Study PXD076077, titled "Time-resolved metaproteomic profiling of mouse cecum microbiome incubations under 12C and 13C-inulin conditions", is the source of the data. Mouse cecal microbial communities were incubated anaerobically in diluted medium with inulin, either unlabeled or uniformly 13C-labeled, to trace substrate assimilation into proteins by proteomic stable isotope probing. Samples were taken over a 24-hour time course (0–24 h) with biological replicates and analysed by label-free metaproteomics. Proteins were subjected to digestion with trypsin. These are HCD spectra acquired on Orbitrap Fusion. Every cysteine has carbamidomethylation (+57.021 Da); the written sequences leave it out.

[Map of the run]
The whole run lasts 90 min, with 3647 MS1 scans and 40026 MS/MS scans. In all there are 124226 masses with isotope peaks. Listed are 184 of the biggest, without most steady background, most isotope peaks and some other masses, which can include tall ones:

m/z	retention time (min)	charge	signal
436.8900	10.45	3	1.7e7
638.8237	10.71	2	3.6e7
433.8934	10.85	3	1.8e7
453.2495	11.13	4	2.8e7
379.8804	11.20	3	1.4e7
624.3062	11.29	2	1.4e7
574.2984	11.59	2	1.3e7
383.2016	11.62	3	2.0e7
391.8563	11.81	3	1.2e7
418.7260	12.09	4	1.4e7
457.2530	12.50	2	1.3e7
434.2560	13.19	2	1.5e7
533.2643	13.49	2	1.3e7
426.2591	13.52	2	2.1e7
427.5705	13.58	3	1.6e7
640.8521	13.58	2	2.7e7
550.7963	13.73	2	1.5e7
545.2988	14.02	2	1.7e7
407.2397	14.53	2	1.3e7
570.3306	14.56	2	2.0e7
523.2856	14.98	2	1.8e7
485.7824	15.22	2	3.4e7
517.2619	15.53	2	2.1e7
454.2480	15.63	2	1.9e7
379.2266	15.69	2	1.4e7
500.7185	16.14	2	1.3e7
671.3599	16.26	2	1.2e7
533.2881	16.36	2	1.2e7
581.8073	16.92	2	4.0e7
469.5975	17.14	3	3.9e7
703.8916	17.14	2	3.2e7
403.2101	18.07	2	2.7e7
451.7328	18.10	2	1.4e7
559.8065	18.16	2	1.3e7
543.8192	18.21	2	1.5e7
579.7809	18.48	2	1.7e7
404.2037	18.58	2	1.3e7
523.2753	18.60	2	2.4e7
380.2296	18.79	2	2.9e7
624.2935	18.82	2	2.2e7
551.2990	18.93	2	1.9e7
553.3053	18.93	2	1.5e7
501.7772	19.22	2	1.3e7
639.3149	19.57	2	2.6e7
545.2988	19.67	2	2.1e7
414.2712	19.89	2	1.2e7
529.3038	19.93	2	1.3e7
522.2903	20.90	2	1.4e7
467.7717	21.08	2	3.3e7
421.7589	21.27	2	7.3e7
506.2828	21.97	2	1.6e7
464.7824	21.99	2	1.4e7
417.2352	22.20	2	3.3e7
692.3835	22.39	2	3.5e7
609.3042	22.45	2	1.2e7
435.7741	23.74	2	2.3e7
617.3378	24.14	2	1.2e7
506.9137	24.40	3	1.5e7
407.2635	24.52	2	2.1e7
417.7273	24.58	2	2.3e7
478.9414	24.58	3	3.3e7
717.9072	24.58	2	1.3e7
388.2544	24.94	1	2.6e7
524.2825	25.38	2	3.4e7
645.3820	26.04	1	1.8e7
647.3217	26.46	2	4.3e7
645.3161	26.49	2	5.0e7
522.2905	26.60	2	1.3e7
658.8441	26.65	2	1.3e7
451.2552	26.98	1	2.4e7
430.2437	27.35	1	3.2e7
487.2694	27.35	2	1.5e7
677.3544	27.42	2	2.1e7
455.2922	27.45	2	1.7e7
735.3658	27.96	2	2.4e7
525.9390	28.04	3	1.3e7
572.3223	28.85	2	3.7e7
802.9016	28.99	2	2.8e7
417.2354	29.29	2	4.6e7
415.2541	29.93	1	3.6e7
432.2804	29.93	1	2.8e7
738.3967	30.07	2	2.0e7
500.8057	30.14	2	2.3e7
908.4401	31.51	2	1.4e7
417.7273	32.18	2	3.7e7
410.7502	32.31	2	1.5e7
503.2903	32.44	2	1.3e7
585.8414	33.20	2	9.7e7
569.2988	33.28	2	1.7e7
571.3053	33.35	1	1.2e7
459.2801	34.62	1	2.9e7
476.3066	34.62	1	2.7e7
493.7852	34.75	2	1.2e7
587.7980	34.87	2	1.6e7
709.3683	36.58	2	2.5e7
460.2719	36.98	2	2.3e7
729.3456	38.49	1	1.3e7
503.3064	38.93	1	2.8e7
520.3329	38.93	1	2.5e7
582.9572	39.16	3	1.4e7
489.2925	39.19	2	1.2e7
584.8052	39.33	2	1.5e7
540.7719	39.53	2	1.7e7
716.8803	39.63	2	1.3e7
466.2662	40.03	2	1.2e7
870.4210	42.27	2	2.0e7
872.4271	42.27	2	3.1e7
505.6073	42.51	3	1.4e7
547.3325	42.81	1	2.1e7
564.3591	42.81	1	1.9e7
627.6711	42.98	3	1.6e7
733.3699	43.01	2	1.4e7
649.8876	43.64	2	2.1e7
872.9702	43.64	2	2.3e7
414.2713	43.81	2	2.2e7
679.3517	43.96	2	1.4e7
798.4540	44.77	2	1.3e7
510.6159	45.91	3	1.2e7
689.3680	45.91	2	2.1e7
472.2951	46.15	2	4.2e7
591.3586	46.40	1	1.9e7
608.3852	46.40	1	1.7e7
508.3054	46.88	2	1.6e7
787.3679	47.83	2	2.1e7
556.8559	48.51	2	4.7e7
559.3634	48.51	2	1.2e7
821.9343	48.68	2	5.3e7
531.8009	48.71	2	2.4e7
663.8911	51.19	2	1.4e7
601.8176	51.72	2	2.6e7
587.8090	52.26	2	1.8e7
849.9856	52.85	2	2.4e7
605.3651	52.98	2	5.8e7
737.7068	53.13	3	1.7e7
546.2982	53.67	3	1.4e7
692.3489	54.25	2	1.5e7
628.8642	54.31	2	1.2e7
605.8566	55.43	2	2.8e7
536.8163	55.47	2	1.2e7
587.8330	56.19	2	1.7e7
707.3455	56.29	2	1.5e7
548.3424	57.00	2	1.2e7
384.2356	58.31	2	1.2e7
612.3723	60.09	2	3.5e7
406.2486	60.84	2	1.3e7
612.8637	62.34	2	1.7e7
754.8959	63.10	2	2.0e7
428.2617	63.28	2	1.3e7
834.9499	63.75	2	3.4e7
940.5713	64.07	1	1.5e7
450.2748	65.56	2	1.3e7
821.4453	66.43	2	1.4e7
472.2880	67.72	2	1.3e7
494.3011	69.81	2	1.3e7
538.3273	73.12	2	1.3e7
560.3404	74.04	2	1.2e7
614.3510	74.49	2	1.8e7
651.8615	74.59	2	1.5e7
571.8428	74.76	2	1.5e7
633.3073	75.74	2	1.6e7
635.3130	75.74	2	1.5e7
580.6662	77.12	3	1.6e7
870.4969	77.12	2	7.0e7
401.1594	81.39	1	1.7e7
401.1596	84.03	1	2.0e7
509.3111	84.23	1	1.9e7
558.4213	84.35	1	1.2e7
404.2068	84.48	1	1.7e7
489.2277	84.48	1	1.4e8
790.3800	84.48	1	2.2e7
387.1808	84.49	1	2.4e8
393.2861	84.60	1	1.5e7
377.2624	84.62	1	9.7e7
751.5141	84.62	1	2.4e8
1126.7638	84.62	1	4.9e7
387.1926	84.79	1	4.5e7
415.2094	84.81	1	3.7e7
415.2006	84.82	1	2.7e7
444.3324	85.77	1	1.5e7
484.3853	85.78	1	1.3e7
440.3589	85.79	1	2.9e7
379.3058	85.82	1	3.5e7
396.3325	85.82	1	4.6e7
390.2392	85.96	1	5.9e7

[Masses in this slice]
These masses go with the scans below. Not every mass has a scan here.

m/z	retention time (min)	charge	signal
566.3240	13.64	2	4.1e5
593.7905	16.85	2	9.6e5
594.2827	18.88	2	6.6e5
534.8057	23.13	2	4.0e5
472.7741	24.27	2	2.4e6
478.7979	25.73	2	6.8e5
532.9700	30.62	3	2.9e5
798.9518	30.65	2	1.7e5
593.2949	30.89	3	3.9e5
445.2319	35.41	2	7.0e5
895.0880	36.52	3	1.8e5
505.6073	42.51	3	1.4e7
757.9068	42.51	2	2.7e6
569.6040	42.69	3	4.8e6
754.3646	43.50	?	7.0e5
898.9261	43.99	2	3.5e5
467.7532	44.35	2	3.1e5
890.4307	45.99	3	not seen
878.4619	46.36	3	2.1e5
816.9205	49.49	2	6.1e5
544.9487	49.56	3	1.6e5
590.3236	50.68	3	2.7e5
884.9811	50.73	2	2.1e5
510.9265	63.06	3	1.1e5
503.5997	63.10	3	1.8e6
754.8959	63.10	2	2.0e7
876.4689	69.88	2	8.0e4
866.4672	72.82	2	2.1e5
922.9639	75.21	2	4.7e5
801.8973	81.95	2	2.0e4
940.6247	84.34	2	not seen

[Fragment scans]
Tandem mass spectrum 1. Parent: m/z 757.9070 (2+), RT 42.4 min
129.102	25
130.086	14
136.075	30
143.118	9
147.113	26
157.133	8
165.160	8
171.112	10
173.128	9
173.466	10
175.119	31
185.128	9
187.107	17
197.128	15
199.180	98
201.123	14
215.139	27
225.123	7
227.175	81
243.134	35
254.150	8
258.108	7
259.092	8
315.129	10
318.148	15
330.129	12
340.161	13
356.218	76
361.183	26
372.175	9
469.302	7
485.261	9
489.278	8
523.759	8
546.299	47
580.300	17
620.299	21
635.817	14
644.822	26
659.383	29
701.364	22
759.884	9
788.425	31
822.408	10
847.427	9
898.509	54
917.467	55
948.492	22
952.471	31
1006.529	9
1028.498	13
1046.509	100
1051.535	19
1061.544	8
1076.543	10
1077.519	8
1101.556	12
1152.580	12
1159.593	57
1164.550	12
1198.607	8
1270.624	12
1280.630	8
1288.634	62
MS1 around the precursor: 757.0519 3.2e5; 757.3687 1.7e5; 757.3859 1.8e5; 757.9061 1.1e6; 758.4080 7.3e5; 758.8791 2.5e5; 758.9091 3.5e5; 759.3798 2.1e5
Sequence: LLEIEEELGKGER (almost certain)
Labelled peaks: 175.119 y1, 199.180 a2, 215.139 int. LE-CO, 225.123 int. LE-H2O, 227.175 b2, 243.134 int. LE, 259.092 int. EE, 356.218 b3, 361.183 y3, 372.175 int. EIE, 469.302 b4, 485.261 int. LEIE, 489.278 y4, 523.759 y9(2+), 546.299 y5, 580.300 y10(2+), 635.817 y11-H2O(2+), 644.822 y11(2+), 659.383 y6, 701.364 y12(2+), 788.425 y7, 917.467 y8, 1028.498 y9-H2O, 1046.509 y9, 1159.593 y10, 1270.624 y11-H2O, 1288.634 y11
Apparently also in the isolation window: VAM(+15.99)FVGTSAGEGFVK (2+), giving 147.113 y1, 171.112 b2, 318.148 b3, 952.471 y10, 1051.535 y11, 1198.607 y12

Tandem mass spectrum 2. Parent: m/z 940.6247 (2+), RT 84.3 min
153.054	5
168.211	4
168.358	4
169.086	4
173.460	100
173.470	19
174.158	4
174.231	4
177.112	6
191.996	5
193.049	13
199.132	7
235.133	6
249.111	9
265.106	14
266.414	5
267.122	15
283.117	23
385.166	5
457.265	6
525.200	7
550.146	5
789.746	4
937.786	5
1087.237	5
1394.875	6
Sequence: no peptide assigned

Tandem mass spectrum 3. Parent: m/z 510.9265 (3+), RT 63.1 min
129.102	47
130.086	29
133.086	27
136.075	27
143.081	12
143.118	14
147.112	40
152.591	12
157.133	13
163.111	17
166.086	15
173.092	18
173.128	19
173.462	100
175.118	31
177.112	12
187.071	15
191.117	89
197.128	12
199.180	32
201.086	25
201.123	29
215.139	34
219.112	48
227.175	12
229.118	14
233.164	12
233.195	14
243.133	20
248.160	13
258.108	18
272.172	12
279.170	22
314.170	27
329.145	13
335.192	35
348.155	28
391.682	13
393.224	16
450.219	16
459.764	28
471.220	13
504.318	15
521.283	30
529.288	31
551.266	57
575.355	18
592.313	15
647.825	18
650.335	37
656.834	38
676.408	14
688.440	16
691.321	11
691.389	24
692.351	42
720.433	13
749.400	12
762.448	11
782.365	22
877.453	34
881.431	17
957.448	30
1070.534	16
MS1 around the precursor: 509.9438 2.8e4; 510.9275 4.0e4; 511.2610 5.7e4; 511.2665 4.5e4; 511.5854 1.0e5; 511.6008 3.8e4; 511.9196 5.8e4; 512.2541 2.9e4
Sequence: FAELLGEVVTDSTK with a sodium ion in place of a proton (+21.982 Da); the site is not settled (highly likely)
Labelled peaks: 129.102 y1-H2O, 130.086 y1-NH3, 147.112 y1, 191.117 a2, 219.112 b2, 248.160 y2, 314.170 int. AEL, 335.192 y3, 348.155 b3, 450.219 y4, 551.266 y5, 592.313 y11(2+), 647.825 y12-H2O(2+), 650.335 y6, 656.834 y12(2+), 692.351 y13(2+), 749.400 y7, 782.365 b7, 881.431 b8, 957.448 y9, 1070.534 y10

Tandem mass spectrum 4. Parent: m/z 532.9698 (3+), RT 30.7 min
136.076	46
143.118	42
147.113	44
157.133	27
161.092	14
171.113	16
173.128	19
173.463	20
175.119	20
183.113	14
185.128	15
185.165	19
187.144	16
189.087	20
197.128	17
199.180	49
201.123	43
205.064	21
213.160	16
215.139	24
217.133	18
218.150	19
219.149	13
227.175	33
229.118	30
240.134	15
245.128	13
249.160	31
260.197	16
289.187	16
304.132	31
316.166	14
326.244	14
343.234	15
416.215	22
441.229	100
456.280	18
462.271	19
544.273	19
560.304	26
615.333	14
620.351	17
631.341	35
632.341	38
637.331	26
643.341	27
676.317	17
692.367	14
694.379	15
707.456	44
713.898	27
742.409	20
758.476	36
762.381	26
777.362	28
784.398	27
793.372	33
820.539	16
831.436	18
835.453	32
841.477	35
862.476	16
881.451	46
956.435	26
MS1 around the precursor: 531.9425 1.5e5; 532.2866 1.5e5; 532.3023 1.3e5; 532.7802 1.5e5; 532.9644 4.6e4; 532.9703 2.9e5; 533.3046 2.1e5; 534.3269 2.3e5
Sequence: AVIRPVALTEEEAAK (almost certain)
Labelled peaks: 143.118 a2, 147.113 y1, 171.113 b2, 201.123 y2-NH3, 218.150 y2, 289.187 y3, 676.317 y6, 707.456 b7, 713.898 y13(2+), 777.362 y7, 820.539 b8

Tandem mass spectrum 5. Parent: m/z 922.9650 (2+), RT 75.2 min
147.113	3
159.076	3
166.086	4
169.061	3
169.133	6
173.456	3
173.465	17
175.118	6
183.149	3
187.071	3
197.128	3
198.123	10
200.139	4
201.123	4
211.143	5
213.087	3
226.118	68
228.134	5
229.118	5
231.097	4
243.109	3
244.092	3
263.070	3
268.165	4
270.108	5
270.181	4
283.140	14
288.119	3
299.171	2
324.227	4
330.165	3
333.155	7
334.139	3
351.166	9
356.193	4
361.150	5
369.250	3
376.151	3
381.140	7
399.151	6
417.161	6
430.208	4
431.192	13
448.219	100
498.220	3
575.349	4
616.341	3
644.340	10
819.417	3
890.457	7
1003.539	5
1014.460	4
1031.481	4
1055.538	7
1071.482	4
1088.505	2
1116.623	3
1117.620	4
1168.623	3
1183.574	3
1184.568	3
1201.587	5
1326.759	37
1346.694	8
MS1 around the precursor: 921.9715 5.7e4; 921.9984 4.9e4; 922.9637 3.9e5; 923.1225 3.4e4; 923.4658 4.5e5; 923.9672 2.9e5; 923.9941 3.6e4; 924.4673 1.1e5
Sequence: GANLAEM(+15.99)TNLGLPVPQGF (about even); or GANLAEM(+15.99)TNIGLPVPQGF (about even)
I/L variants: identical fragment masses.
Labelled peaks for the leading candidate: 166.086 y1, 243.109 b3, 268.165 int. GLP, 283.140 int. PQG, 299.171 int. ANL, 333.155 y3-H2O, 334.139 y3-NH3, 351.166 y3, 356.193 b4, 430.208 y4-H2O, 431.192 y4-NH3, 448.219 y4, 644.340 y6, 1014.460 b10-NH3, 1031.481 b10, 1071.482 b11-NH3, 1088.505 b11, 1183.574 b12-H2O, 1184.568 b12-NH3, 1201.587 b12

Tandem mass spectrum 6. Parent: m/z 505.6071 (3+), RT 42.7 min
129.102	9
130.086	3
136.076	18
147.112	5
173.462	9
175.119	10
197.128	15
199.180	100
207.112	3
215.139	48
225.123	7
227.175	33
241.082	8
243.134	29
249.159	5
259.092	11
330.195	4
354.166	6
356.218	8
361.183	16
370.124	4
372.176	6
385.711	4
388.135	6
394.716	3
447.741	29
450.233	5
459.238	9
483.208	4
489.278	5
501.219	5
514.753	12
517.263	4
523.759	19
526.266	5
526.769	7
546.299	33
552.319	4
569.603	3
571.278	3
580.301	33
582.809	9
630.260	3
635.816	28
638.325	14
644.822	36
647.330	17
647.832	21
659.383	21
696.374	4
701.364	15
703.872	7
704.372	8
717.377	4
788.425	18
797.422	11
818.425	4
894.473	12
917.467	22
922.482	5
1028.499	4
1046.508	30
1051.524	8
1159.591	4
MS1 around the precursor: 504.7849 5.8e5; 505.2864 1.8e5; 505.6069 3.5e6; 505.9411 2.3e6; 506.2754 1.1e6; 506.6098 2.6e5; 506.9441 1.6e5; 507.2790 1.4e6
The same neutral mass as scan 1, at another charge and at about the same time. Shared peaks include scan 1's y7, y8, y9, y9(2+), y10, y10(2+), y11(2+) and y12(2+).
Sequence: LLEIEEELGKGER (almost certain)
Labelled peaks: 175.119 y1, 199.180 a2, 215.139 int. LE-CO, 225.123 int. LE-H2O, 227.175 b2, 241.082 int. EE-H2O, 243.134 int. LE, 259.092 int. EE, 330.195 y6(2+), 354.166 int. EIE-H2O, 356.218 b3, 361.183 y3, 370.124 int. EEE-H2O, 372.176 int. EIE, 385.711 y7-H2O(2+), 388.135 int. EEE, 394.716 y7(2+), 450.233 y8-H2O(2+), 459.238 y8(2+), 489.278 y4, 501.219 int. EIEE, 514.753 y9-H2O(2+), 523.759 y9(2+), 546.299 y5, 580.301 y10(2+), 635.816 y11-H2O(2+), 644.822 y11(2+), 659.383 y6, 701.364 y12(2+), 788.425 y7, 917.467 y8, 1028.499 y9-H2O, 1046.508 y9, 1159.591 y10

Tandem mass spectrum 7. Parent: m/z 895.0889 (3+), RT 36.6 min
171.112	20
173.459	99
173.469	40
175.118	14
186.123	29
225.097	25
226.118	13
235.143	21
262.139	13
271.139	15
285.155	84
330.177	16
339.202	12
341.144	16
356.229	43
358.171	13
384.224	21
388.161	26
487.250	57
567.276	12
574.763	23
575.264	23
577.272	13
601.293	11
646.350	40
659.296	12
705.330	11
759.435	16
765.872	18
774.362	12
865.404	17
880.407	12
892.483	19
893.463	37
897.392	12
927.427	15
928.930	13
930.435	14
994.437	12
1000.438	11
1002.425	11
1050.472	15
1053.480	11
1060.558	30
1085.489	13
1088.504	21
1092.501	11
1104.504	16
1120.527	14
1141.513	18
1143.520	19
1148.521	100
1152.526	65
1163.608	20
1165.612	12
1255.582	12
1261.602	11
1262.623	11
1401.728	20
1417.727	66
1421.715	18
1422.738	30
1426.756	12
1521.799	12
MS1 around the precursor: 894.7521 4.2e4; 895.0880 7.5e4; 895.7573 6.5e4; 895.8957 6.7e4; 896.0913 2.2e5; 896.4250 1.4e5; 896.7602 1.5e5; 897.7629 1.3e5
Sequence: IGNVEAVM(+15.99)PHNDQLPGETYNPQDK selected as M+1 (highly likely)
Labelled peaks: 171.112 b2, 262.139 y2, 271.139 int. GNV, 285.155 b3, 339.202 int. QLP, 341.144 int. PQD, 356.229 a4, 384.224 b4, 487.250 y4, 567.276 b6-NH3, 574.763 y10(2+), 575.264 y10(2+) M+1, 601.293 y5, 705.330 int. PHNDQL, 865.404 y7, 994.437 y8, 1000.438 y17(2+), 1085.489 y19(2+), 1141.513 y20-NH3(2+), 1148.521 y10, 1261.602 y11

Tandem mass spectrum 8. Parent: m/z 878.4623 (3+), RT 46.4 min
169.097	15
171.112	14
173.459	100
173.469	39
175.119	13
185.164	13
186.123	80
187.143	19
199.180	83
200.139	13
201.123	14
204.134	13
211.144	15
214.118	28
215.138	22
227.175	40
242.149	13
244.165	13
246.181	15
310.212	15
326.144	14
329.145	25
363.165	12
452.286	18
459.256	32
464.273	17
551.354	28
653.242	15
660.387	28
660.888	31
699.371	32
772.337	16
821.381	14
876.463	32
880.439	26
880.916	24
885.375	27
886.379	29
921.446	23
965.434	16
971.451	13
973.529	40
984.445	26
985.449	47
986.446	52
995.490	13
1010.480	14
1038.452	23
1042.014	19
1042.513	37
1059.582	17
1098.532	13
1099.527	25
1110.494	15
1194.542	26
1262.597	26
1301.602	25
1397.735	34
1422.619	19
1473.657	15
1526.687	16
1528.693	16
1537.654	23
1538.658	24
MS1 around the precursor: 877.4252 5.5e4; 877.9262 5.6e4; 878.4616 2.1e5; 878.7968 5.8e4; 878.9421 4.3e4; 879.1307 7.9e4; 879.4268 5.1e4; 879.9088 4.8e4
Sequence: AVAPLVPM(+15.99)GANAGAPNNVEQQTQIVK (highly likely)
Labelled peaks: 171.112 b2, 242.149 b3, 244.165 y4(2+), 246.181 y2, 452.286 b5, 551.354 b6, 699.371 y12(2+), 973.529 y8, 1042.014 y20(2+), 1042.513 y20(2+) M+1, 1397.735 y12

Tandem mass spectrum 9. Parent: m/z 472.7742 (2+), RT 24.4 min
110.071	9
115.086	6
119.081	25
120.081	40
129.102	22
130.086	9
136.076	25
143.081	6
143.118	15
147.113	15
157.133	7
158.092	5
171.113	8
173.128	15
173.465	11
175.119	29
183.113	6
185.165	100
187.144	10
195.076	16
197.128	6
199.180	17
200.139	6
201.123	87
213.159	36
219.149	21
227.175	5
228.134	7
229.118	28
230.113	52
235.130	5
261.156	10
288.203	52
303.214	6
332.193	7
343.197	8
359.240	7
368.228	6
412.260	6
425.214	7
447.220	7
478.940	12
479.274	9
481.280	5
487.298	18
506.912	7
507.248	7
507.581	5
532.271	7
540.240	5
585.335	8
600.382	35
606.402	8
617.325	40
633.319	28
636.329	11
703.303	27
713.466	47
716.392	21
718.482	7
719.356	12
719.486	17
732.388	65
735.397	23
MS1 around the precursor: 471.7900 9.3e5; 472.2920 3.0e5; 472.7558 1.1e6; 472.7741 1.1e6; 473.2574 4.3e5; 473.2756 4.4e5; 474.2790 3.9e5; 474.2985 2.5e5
Sequence: VIVTEDLR (about even); or VLVTEDIR (about even)
I/L variants: identical fragment masses.
Labelled peaks for the leading candidate: 158.092 y1-NH3, 175.119 y1, 185.165 a2, 213.159 b2, 288.203 y2, 532.271 y4, 633.319 y5, 732.388 y6

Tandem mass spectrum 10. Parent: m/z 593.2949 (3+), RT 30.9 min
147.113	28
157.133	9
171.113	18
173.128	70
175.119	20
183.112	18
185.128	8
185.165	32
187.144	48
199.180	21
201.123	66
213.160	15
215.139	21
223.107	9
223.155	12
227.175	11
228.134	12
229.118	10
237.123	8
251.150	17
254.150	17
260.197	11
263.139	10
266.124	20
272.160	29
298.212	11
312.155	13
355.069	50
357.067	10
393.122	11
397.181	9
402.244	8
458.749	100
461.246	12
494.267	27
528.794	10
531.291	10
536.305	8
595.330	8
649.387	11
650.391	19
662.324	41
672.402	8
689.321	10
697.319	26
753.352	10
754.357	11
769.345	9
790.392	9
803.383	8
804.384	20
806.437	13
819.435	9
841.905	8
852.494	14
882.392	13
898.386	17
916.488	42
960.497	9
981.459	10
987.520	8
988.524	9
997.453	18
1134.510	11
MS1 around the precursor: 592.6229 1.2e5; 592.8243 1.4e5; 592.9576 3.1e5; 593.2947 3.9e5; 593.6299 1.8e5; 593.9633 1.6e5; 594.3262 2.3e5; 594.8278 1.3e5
Sequence: GITISTSHVEYETANR (highly likely)
Labelled peaks: 171.113 b2, 175.119 y1, 254.150 b3-H2O, 272.160 b3, 461.246 y4, 697.319 y12(2+), 753.352 y6, 804.384 y14(2+), 882.392 y7, 981.459 y8

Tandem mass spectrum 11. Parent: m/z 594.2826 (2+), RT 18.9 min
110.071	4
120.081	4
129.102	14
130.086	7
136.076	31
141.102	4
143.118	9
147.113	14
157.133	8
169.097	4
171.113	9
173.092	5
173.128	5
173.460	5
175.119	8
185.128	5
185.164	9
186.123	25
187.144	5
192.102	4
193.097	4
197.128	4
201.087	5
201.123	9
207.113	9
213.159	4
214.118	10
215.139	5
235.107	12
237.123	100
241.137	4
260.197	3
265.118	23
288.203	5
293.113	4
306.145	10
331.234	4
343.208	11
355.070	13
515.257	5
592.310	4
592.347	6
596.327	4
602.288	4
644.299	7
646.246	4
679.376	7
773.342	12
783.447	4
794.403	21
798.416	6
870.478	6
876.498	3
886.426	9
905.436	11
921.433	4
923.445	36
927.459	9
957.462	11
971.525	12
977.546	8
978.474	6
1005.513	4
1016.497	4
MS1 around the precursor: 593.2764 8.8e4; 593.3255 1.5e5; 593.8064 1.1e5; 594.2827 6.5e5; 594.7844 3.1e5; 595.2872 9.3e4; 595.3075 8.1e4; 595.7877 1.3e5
Sequence: TYEN(+0.98)GYQAIK (almost certain)
Labelled peaks: 129.102 y1-H2O, 130.086 y1-NH3, 136.076 imm. Y, 147.113 y1, 157.133 int. AI-CO, 185.128 int. AI, 237.123 a2, 260.197 y2, 265.118 b2, 293.113 int. YE, 331.234 y3, 679.376 y6, 794.403 y7, 905.436 y8-H2O, 923.445 y8

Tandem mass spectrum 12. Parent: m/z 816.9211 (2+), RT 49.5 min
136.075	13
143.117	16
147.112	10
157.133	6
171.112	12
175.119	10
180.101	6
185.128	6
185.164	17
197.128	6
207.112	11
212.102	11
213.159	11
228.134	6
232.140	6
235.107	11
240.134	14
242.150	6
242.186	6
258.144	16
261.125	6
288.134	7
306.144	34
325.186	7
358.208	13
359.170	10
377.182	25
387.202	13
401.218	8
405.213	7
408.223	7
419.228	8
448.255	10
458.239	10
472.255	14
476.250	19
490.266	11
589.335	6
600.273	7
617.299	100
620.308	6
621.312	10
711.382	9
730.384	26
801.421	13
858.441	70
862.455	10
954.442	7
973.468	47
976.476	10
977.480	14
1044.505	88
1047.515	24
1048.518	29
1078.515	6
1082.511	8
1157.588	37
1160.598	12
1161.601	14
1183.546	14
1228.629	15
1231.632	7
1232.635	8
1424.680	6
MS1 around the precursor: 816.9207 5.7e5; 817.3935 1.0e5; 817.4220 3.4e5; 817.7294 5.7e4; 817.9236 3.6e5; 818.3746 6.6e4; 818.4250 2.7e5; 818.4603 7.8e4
Sequence: AVSFAIADGALPSNSGR (almost certain)
Labelled peaks: 143.117 a2, 157.133 int. AI-CO, 171.112 b2, 175.119 y1, 185.128 int. AI, 207.112 int. SF-CO, 232.140 y2, 235.107 int. SF, 240.134 b3-H2O, 242.150 int. GAL, 258.144 b3, 288.134 int. SFA-H2O, 306.144 int. SFA, 387.202 b4-H2O, 401.218 y8(2+), 405.213 b4, 419.228 int. SFAI, 448.255 a5, 458.239 b5-H2O, 476.250 b5, 589.335 b6, 600.273 y6-NH3, 617.299 y6, 730.384 y7, 801.421 y8, 858.441 y9, 973.468 y10, 1044.505 y11, 1157.588 y12, 1228.629 y13

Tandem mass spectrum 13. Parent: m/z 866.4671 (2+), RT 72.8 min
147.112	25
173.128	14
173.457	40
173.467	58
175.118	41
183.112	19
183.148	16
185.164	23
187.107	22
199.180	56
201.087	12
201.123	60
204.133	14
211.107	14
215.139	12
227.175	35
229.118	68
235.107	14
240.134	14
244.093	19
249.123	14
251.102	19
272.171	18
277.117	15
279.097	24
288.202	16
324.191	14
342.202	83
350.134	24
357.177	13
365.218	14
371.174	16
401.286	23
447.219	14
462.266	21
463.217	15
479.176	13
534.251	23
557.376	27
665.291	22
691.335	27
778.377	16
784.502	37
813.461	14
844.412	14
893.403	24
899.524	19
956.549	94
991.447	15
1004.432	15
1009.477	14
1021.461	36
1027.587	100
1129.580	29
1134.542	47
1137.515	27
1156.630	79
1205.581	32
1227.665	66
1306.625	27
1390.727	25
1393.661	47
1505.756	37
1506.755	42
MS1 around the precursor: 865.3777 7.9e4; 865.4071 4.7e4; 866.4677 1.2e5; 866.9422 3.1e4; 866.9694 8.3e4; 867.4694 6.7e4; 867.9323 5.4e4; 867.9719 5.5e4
Sequence: LLDYAEAGDNIGVLLR (almost certain)
Labelled peaks: 175.118 y1, 199.180 a2, 227.175 b2, 244.093 int. AGD, 288.202 y2, 324.191 b3-H2O, 342.202 b3, 350.134 int. DYA, 401.286 y3, 463.217 int. LDYA, 479.176 int. DYAE, 557.376 y5, 784.502 y7, 899.524 y8, 956.549 y9, 1027.587 y10, 1156.630 y11, 1227.665 y12, 1390.727 y13, 1505.756 y14, 1506.755 y14 M+1

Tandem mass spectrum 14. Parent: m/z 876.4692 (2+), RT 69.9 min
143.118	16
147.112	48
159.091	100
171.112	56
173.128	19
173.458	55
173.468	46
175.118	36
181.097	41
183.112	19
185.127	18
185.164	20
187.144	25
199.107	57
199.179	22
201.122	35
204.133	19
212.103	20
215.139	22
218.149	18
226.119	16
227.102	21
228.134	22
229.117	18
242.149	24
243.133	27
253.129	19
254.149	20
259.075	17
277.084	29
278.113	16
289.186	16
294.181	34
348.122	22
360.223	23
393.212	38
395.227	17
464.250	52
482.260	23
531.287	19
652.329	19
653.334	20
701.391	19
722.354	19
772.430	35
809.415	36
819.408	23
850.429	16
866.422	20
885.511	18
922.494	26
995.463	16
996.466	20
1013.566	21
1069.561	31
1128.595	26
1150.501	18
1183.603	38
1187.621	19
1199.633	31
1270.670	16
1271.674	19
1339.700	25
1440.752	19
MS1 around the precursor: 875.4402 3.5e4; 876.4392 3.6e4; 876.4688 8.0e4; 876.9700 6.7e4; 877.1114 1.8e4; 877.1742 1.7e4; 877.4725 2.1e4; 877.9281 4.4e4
Sequence: (-17.03)-QVVTAAADGAIAAVQVER (almost certain)
Labelled peaks: 175.118 y1, 183.112 a2, 242.149 int. GAI, 393.212 b4-H2O, 464.250 b5-H2O, 482.260 b5, 531.287 y4, 701.391 y6, 772.430 y7, 885.511 y8, 1013.566 y10, 1128.595 y11, 1199.633 y12, 1270.670 y13, 1271.674 y13 M+1
Apparently also in the isolation window: PTLTGVNFIFNNSSIK (2+), giving 147.112 y1, 199.107 b2, 809.415 y7, 922.494 y8, 1069.561 y9, 1183.603 y10, 1339.700 y12, 1440.752 y13

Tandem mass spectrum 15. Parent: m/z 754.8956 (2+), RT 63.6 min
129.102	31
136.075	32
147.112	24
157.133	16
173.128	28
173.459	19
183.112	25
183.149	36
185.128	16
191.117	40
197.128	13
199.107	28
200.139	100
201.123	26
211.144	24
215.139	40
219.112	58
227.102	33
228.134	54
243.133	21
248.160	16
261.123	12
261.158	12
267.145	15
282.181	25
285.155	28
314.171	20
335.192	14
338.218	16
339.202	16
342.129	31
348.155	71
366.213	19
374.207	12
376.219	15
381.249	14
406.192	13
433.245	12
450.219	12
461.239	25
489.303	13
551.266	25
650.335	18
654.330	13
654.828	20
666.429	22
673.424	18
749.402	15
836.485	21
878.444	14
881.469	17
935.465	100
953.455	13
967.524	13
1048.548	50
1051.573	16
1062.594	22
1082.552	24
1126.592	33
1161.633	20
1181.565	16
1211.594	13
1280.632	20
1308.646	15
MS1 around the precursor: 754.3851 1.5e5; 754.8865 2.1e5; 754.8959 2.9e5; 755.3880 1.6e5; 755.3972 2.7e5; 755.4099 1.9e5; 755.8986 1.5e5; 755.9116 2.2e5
Relative to scan 3, the neutral mass is about 21.98 Da lighter. Shared peaks include that scan's b3, y1, y2, y3, y4, y5, y6 and y7. Shifted by that mass: that scan's y9 to 935.465, y10 to 1048.548.
Sequence: FAELLGEVVTDSTK (almost certain)
Labelled peaks: 129.102 y1-H2O, 147.112 y1, 191.117 a2, 219.112 b2, 248.160 y2, 314.171 int. AEL, 335.192 y3, 348.155 b3, 433.245 a4, 450.219 y4, 461.239 b4, 551.266 y5, 650.335 y6, 749.402 y7, 878.444 y8, 935.465 y9, 1048.548 y10, 1161.633 y11
Apparently also in the isolation window: VTPEDMYALIQTK (2+), giving 201.123 b2, 376.219 y3, 489.303 y4, 673.424 y6, 836.485 y7, 967.524 y8, 1082.552 y9, 1211.594 y10, 1308.646 y11

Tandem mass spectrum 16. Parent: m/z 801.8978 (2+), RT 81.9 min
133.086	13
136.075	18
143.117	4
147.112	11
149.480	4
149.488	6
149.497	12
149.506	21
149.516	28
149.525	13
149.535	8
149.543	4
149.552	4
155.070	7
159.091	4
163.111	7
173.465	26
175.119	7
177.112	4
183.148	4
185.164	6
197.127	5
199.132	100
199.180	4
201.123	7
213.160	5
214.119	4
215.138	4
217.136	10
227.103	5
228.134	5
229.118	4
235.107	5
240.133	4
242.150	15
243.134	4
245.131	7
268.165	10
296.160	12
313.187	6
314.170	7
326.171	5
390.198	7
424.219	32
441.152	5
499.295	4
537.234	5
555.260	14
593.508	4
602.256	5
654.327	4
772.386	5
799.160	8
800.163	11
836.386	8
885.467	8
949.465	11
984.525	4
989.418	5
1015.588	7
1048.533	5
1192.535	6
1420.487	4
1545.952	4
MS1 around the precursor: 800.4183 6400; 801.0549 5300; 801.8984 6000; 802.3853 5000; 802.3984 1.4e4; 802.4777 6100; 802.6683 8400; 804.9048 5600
Sequence: (-17.03)-QAIQMVIDALM(+15.99)NEK (almost certain)
Labelled peaks: 147.112 y1, 268.165 a3, 296.160 b3, 390.198 y3, 424.219 b4, 537.234 y4, 555.260 b5, 654.327 b6, 772.386 y7-CH4SO, 836.386 y7, 885.467 y8-CH4SO, 949.465 y8, 1048.533 y9

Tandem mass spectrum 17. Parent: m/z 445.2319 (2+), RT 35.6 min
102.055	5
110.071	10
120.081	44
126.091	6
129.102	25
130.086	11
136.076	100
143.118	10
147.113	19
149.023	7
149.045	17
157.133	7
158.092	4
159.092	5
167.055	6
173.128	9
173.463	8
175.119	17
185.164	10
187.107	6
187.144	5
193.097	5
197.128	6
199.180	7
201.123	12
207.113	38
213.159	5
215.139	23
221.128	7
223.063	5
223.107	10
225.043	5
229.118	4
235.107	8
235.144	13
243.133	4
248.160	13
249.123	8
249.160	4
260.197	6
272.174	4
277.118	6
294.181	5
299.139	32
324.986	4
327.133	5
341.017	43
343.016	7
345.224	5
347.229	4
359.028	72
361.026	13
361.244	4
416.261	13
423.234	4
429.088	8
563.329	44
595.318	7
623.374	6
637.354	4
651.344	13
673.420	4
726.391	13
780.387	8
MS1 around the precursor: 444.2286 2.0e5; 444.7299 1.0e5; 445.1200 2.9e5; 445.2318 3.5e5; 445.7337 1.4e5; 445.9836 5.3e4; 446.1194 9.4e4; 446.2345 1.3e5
Sequence: YYFAGIR (almost certain)
Labelled peaks: 120.081 imm. F, 136.076 imm. Y, 158.092 y1-NH3, 175.119 y1, 299.139 a2, 327.133 b2, 345.224 y3, 416.261 y4, 563.329 y5, 726.391 y6

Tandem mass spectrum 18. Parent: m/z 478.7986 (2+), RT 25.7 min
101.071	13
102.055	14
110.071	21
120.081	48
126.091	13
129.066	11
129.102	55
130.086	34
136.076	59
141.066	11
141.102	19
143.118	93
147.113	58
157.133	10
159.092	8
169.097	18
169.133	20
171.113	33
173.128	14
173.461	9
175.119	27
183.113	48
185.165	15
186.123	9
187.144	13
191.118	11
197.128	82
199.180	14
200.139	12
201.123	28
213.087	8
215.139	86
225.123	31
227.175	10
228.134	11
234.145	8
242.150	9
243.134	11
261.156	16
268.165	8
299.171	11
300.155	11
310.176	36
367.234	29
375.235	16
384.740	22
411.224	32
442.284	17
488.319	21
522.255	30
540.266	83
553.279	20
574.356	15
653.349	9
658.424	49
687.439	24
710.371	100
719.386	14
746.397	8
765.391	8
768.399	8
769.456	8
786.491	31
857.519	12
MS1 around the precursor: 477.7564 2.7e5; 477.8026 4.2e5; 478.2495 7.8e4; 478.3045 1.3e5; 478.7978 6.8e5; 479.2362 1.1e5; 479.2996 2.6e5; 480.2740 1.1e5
Sequence: VAQGILTVR (almost certain)
Labelled peaks: 101.071 imm. Q, 143.118 a2, 171.113 b2, 175.119 y1, 299.171 b3, 375.235 y3, 384.740 y7-H2O(2+), 488.319 y4, 658.424 y6, 769.456 y7-NH3, 857.519 y8

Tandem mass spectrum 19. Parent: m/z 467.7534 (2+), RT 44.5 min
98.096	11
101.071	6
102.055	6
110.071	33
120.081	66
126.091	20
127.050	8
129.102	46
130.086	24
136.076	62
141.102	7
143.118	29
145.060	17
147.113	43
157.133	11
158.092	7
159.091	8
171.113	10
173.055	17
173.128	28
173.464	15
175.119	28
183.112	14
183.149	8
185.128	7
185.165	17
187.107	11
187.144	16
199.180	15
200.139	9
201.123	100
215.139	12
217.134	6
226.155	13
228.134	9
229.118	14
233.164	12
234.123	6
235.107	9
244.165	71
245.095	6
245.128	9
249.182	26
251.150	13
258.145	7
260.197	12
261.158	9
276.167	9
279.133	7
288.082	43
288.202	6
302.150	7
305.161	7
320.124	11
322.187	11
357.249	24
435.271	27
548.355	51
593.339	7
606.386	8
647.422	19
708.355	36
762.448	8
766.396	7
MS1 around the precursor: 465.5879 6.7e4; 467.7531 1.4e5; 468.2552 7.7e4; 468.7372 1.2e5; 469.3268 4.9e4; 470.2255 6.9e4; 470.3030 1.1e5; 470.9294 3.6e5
Sequence: DGDVILFR (almost certain)
Labelled peaks: 120.081 imm. F, 145.060 a2, 158.092 y1-NH3, 173.055 b2, 175.119 y1, 288.082 b3, 305.161 y2-NH3, 322.187 y2, 435.271 y3, 548.355 y4, 647.422 y5, 762.448 y6

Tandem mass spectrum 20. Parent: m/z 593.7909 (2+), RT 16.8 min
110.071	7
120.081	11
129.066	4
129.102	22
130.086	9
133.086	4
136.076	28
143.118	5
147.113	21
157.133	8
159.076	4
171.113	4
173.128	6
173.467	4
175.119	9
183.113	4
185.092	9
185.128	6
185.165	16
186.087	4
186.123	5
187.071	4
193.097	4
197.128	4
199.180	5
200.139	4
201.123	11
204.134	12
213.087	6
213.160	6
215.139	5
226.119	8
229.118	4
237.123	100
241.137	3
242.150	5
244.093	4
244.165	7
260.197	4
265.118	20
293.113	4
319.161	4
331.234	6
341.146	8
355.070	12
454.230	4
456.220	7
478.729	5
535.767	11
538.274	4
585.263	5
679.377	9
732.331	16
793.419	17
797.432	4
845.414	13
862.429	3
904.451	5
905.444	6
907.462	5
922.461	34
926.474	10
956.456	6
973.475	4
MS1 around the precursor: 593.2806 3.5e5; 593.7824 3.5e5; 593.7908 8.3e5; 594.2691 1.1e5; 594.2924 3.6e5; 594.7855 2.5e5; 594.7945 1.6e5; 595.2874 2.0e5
Relative to scan 11, the neutral mass is about 0.98 Da lighter. The peaks in common include scan 11's b2, y1, y2, y3 and y6. Shifted by that mass: that scan's y7 to 793.419, y8 to 922.461.
Sequence: TYENGYQAIK (almost certain)
Labelled peaks: 129.102 y1-H2O, 130.086 y1-NH3, 136.076 imm. Y, 147.113 y1, 157.133 int. AI-CO, 185.128 int. AI, 237.123 a2, 244.093 int. EN, 260.197 y2, 265.118 b2, 293.113 int. YE, 331.234 y3, 679.377 y6, 793.419 y7, 904.451 y8-H2O, 905.444 y8-NH3, 922.461 y8

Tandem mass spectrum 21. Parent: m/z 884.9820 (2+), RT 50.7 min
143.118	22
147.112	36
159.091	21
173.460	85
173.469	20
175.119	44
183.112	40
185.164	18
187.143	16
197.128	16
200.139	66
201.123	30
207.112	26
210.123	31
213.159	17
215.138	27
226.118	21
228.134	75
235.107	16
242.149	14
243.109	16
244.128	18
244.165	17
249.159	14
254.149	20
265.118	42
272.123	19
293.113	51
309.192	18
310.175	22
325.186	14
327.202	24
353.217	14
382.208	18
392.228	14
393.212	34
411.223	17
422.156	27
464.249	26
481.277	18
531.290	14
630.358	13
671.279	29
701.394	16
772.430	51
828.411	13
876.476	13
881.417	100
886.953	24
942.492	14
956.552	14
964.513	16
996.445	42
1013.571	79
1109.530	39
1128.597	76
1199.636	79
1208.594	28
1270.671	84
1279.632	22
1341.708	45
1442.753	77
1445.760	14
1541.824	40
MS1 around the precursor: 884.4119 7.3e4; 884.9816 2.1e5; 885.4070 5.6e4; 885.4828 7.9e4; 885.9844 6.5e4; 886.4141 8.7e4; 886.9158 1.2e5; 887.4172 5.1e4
Compared with scan 14, this peptide measures about 17.03 Da heavier. Recurring here: scan 14's y1, y4, y6, y7, y10, y11, y12 and y13.
Sequence: QVVTAAADGAIAAVQVER (almost certain)
Labelled peaks: 175.119 y1, 183.112 int. VT-H2O, 200.139 a2, 201.123 int. VT, 210.123 b2-H2O, 226.118 int. TAA-H2O, 228.134 b2, 242.149 int. GAI, 244.128 int. TAA, 309.192 b3-H2O, 310.175 b3-NH3, 327.202 b3, 411.223 b4-NH3, 481.277 b5-H2O, 531.290 y4, 630.358 y5, 701.394 y6, 772.430 y7, 956.552 y9, 1013.571 y10, 1128.597 y11, 1199.636 y12, 1270.671 y13, 1341.708 y14, 1442.753 y15, 1541.824 y16

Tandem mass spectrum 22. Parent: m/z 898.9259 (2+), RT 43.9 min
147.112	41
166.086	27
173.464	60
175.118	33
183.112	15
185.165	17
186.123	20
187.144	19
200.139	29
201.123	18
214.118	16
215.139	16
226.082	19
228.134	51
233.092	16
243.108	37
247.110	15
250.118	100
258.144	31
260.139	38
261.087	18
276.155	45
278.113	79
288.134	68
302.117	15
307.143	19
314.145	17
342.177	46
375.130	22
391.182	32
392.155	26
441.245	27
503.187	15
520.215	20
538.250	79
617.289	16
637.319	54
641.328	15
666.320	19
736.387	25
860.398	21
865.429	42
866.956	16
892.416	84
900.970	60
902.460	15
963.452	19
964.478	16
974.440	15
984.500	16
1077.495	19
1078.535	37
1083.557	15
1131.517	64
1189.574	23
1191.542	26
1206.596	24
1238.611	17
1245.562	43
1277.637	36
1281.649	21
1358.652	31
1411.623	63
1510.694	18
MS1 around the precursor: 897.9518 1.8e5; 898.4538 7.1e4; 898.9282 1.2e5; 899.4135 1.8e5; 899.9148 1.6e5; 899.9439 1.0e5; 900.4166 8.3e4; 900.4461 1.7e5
Sequence: NYNQAQNVEVVFDEK (almost certain)
Labelled peaks: 147.112 y1, 250.118 a2, 258.144 y2-H2O, 261.087 b2-NH3, 276.155 y2, 278.113 b2, 314.145 int. NQA, 342.177 int. QNV, 375.130 b3-NH3, 391.182 y3, 392.155 b3, 503.187 b4-NH3, 520.215 b4, 538.250 y4, 637.319 y5, 736.387 y6, 865.429 y7, 1078.535 y9, 1189.574 y10-NH3, 1206.596 y10, 1277.637 y11

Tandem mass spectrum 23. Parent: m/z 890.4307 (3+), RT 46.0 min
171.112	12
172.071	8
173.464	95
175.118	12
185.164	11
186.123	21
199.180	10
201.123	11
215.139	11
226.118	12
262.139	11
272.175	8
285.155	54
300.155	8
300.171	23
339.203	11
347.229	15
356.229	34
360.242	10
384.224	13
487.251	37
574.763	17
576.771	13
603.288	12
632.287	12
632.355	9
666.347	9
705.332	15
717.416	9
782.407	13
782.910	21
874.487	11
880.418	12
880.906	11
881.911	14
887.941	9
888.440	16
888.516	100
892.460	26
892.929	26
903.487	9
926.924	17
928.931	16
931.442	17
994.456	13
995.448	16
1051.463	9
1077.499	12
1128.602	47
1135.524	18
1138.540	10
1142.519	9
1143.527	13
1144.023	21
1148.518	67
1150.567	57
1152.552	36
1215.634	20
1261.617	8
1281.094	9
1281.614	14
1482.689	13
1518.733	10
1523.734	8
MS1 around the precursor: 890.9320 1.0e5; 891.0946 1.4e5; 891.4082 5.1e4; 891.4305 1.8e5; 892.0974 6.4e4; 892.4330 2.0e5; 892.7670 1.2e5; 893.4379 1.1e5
Sequence: IGNVEAVMPHNDQLPGETYNPQDK selected as M+3 (highly likely)
Labelled peaks: 171.112 b2, 262.139 y2, 285.155 b3, 300.155 int. VEA, 339.203 int. QLP, 356.229 a4, 384.224 b4, 487.251 y4, 574.763 y10(2+), 666.347 b7-NH3, 705.332 int. PHNDQL, 926.924 y16(2+), 1051.463 y9, 1077.499 y19(2+), 1148.518 y10, 1518.733 b14

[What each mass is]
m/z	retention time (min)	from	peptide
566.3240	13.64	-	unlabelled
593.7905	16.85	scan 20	TYENGYQAIK
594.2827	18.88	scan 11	TYEN(+0.98)GYQAIK
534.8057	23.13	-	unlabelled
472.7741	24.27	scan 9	VIVTEDLR (I or L uncertain)
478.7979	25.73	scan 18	VAQGILTVR
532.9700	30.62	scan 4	AVIRPVALTEEEAAK
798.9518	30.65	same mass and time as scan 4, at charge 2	AVIRPVALTEEEAAK
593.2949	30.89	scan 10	GITISTSHVEYETANR
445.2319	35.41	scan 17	YYFAGIR
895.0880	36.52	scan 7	IGNVEAVM(+15.99)PHNDQLPGETYNPQDK selected as M+1
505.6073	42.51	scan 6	LLEIEEELGKGER
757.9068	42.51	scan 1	LLEIEEELGKGER
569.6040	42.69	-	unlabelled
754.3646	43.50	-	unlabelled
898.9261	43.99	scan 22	NYNQAQNVEVVFDEK
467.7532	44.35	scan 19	DGDVILFR
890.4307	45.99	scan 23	IGNVEAVMPHNDQLPGETYNPQDK selected as M+3
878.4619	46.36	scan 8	AVAPLVPM(+15.99)GANAGAPNNVEQQTQIVK
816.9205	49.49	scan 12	AVSFAIADGALPSNSGR
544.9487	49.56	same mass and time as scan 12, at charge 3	AVSFAIADGALPSNSGR
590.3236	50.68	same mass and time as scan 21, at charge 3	QVVTAAADGAIAAVQVER
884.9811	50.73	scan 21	QVVTAAADGAIAAVQVER
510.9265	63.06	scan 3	FAELLGEVVTDSTK + a sodium ion in place of a proton (+21.982 Da) (site open)
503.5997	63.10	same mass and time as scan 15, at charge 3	FAELLGEVVTDSTK
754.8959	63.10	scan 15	FAELLGEVVTDSTK
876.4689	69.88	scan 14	(-17.03)-QVVTAAADGAIAAVQVER
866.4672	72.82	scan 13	LLDYAEAGDNIGVLLR
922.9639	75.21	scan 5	GANLAEM(+15.99)TNLGLPVPQGF (I or L uncertain)
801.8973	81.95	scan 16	(-17.03)-QAIQMVIDALM(+15.99)NEK
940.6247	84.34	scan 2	unlabelled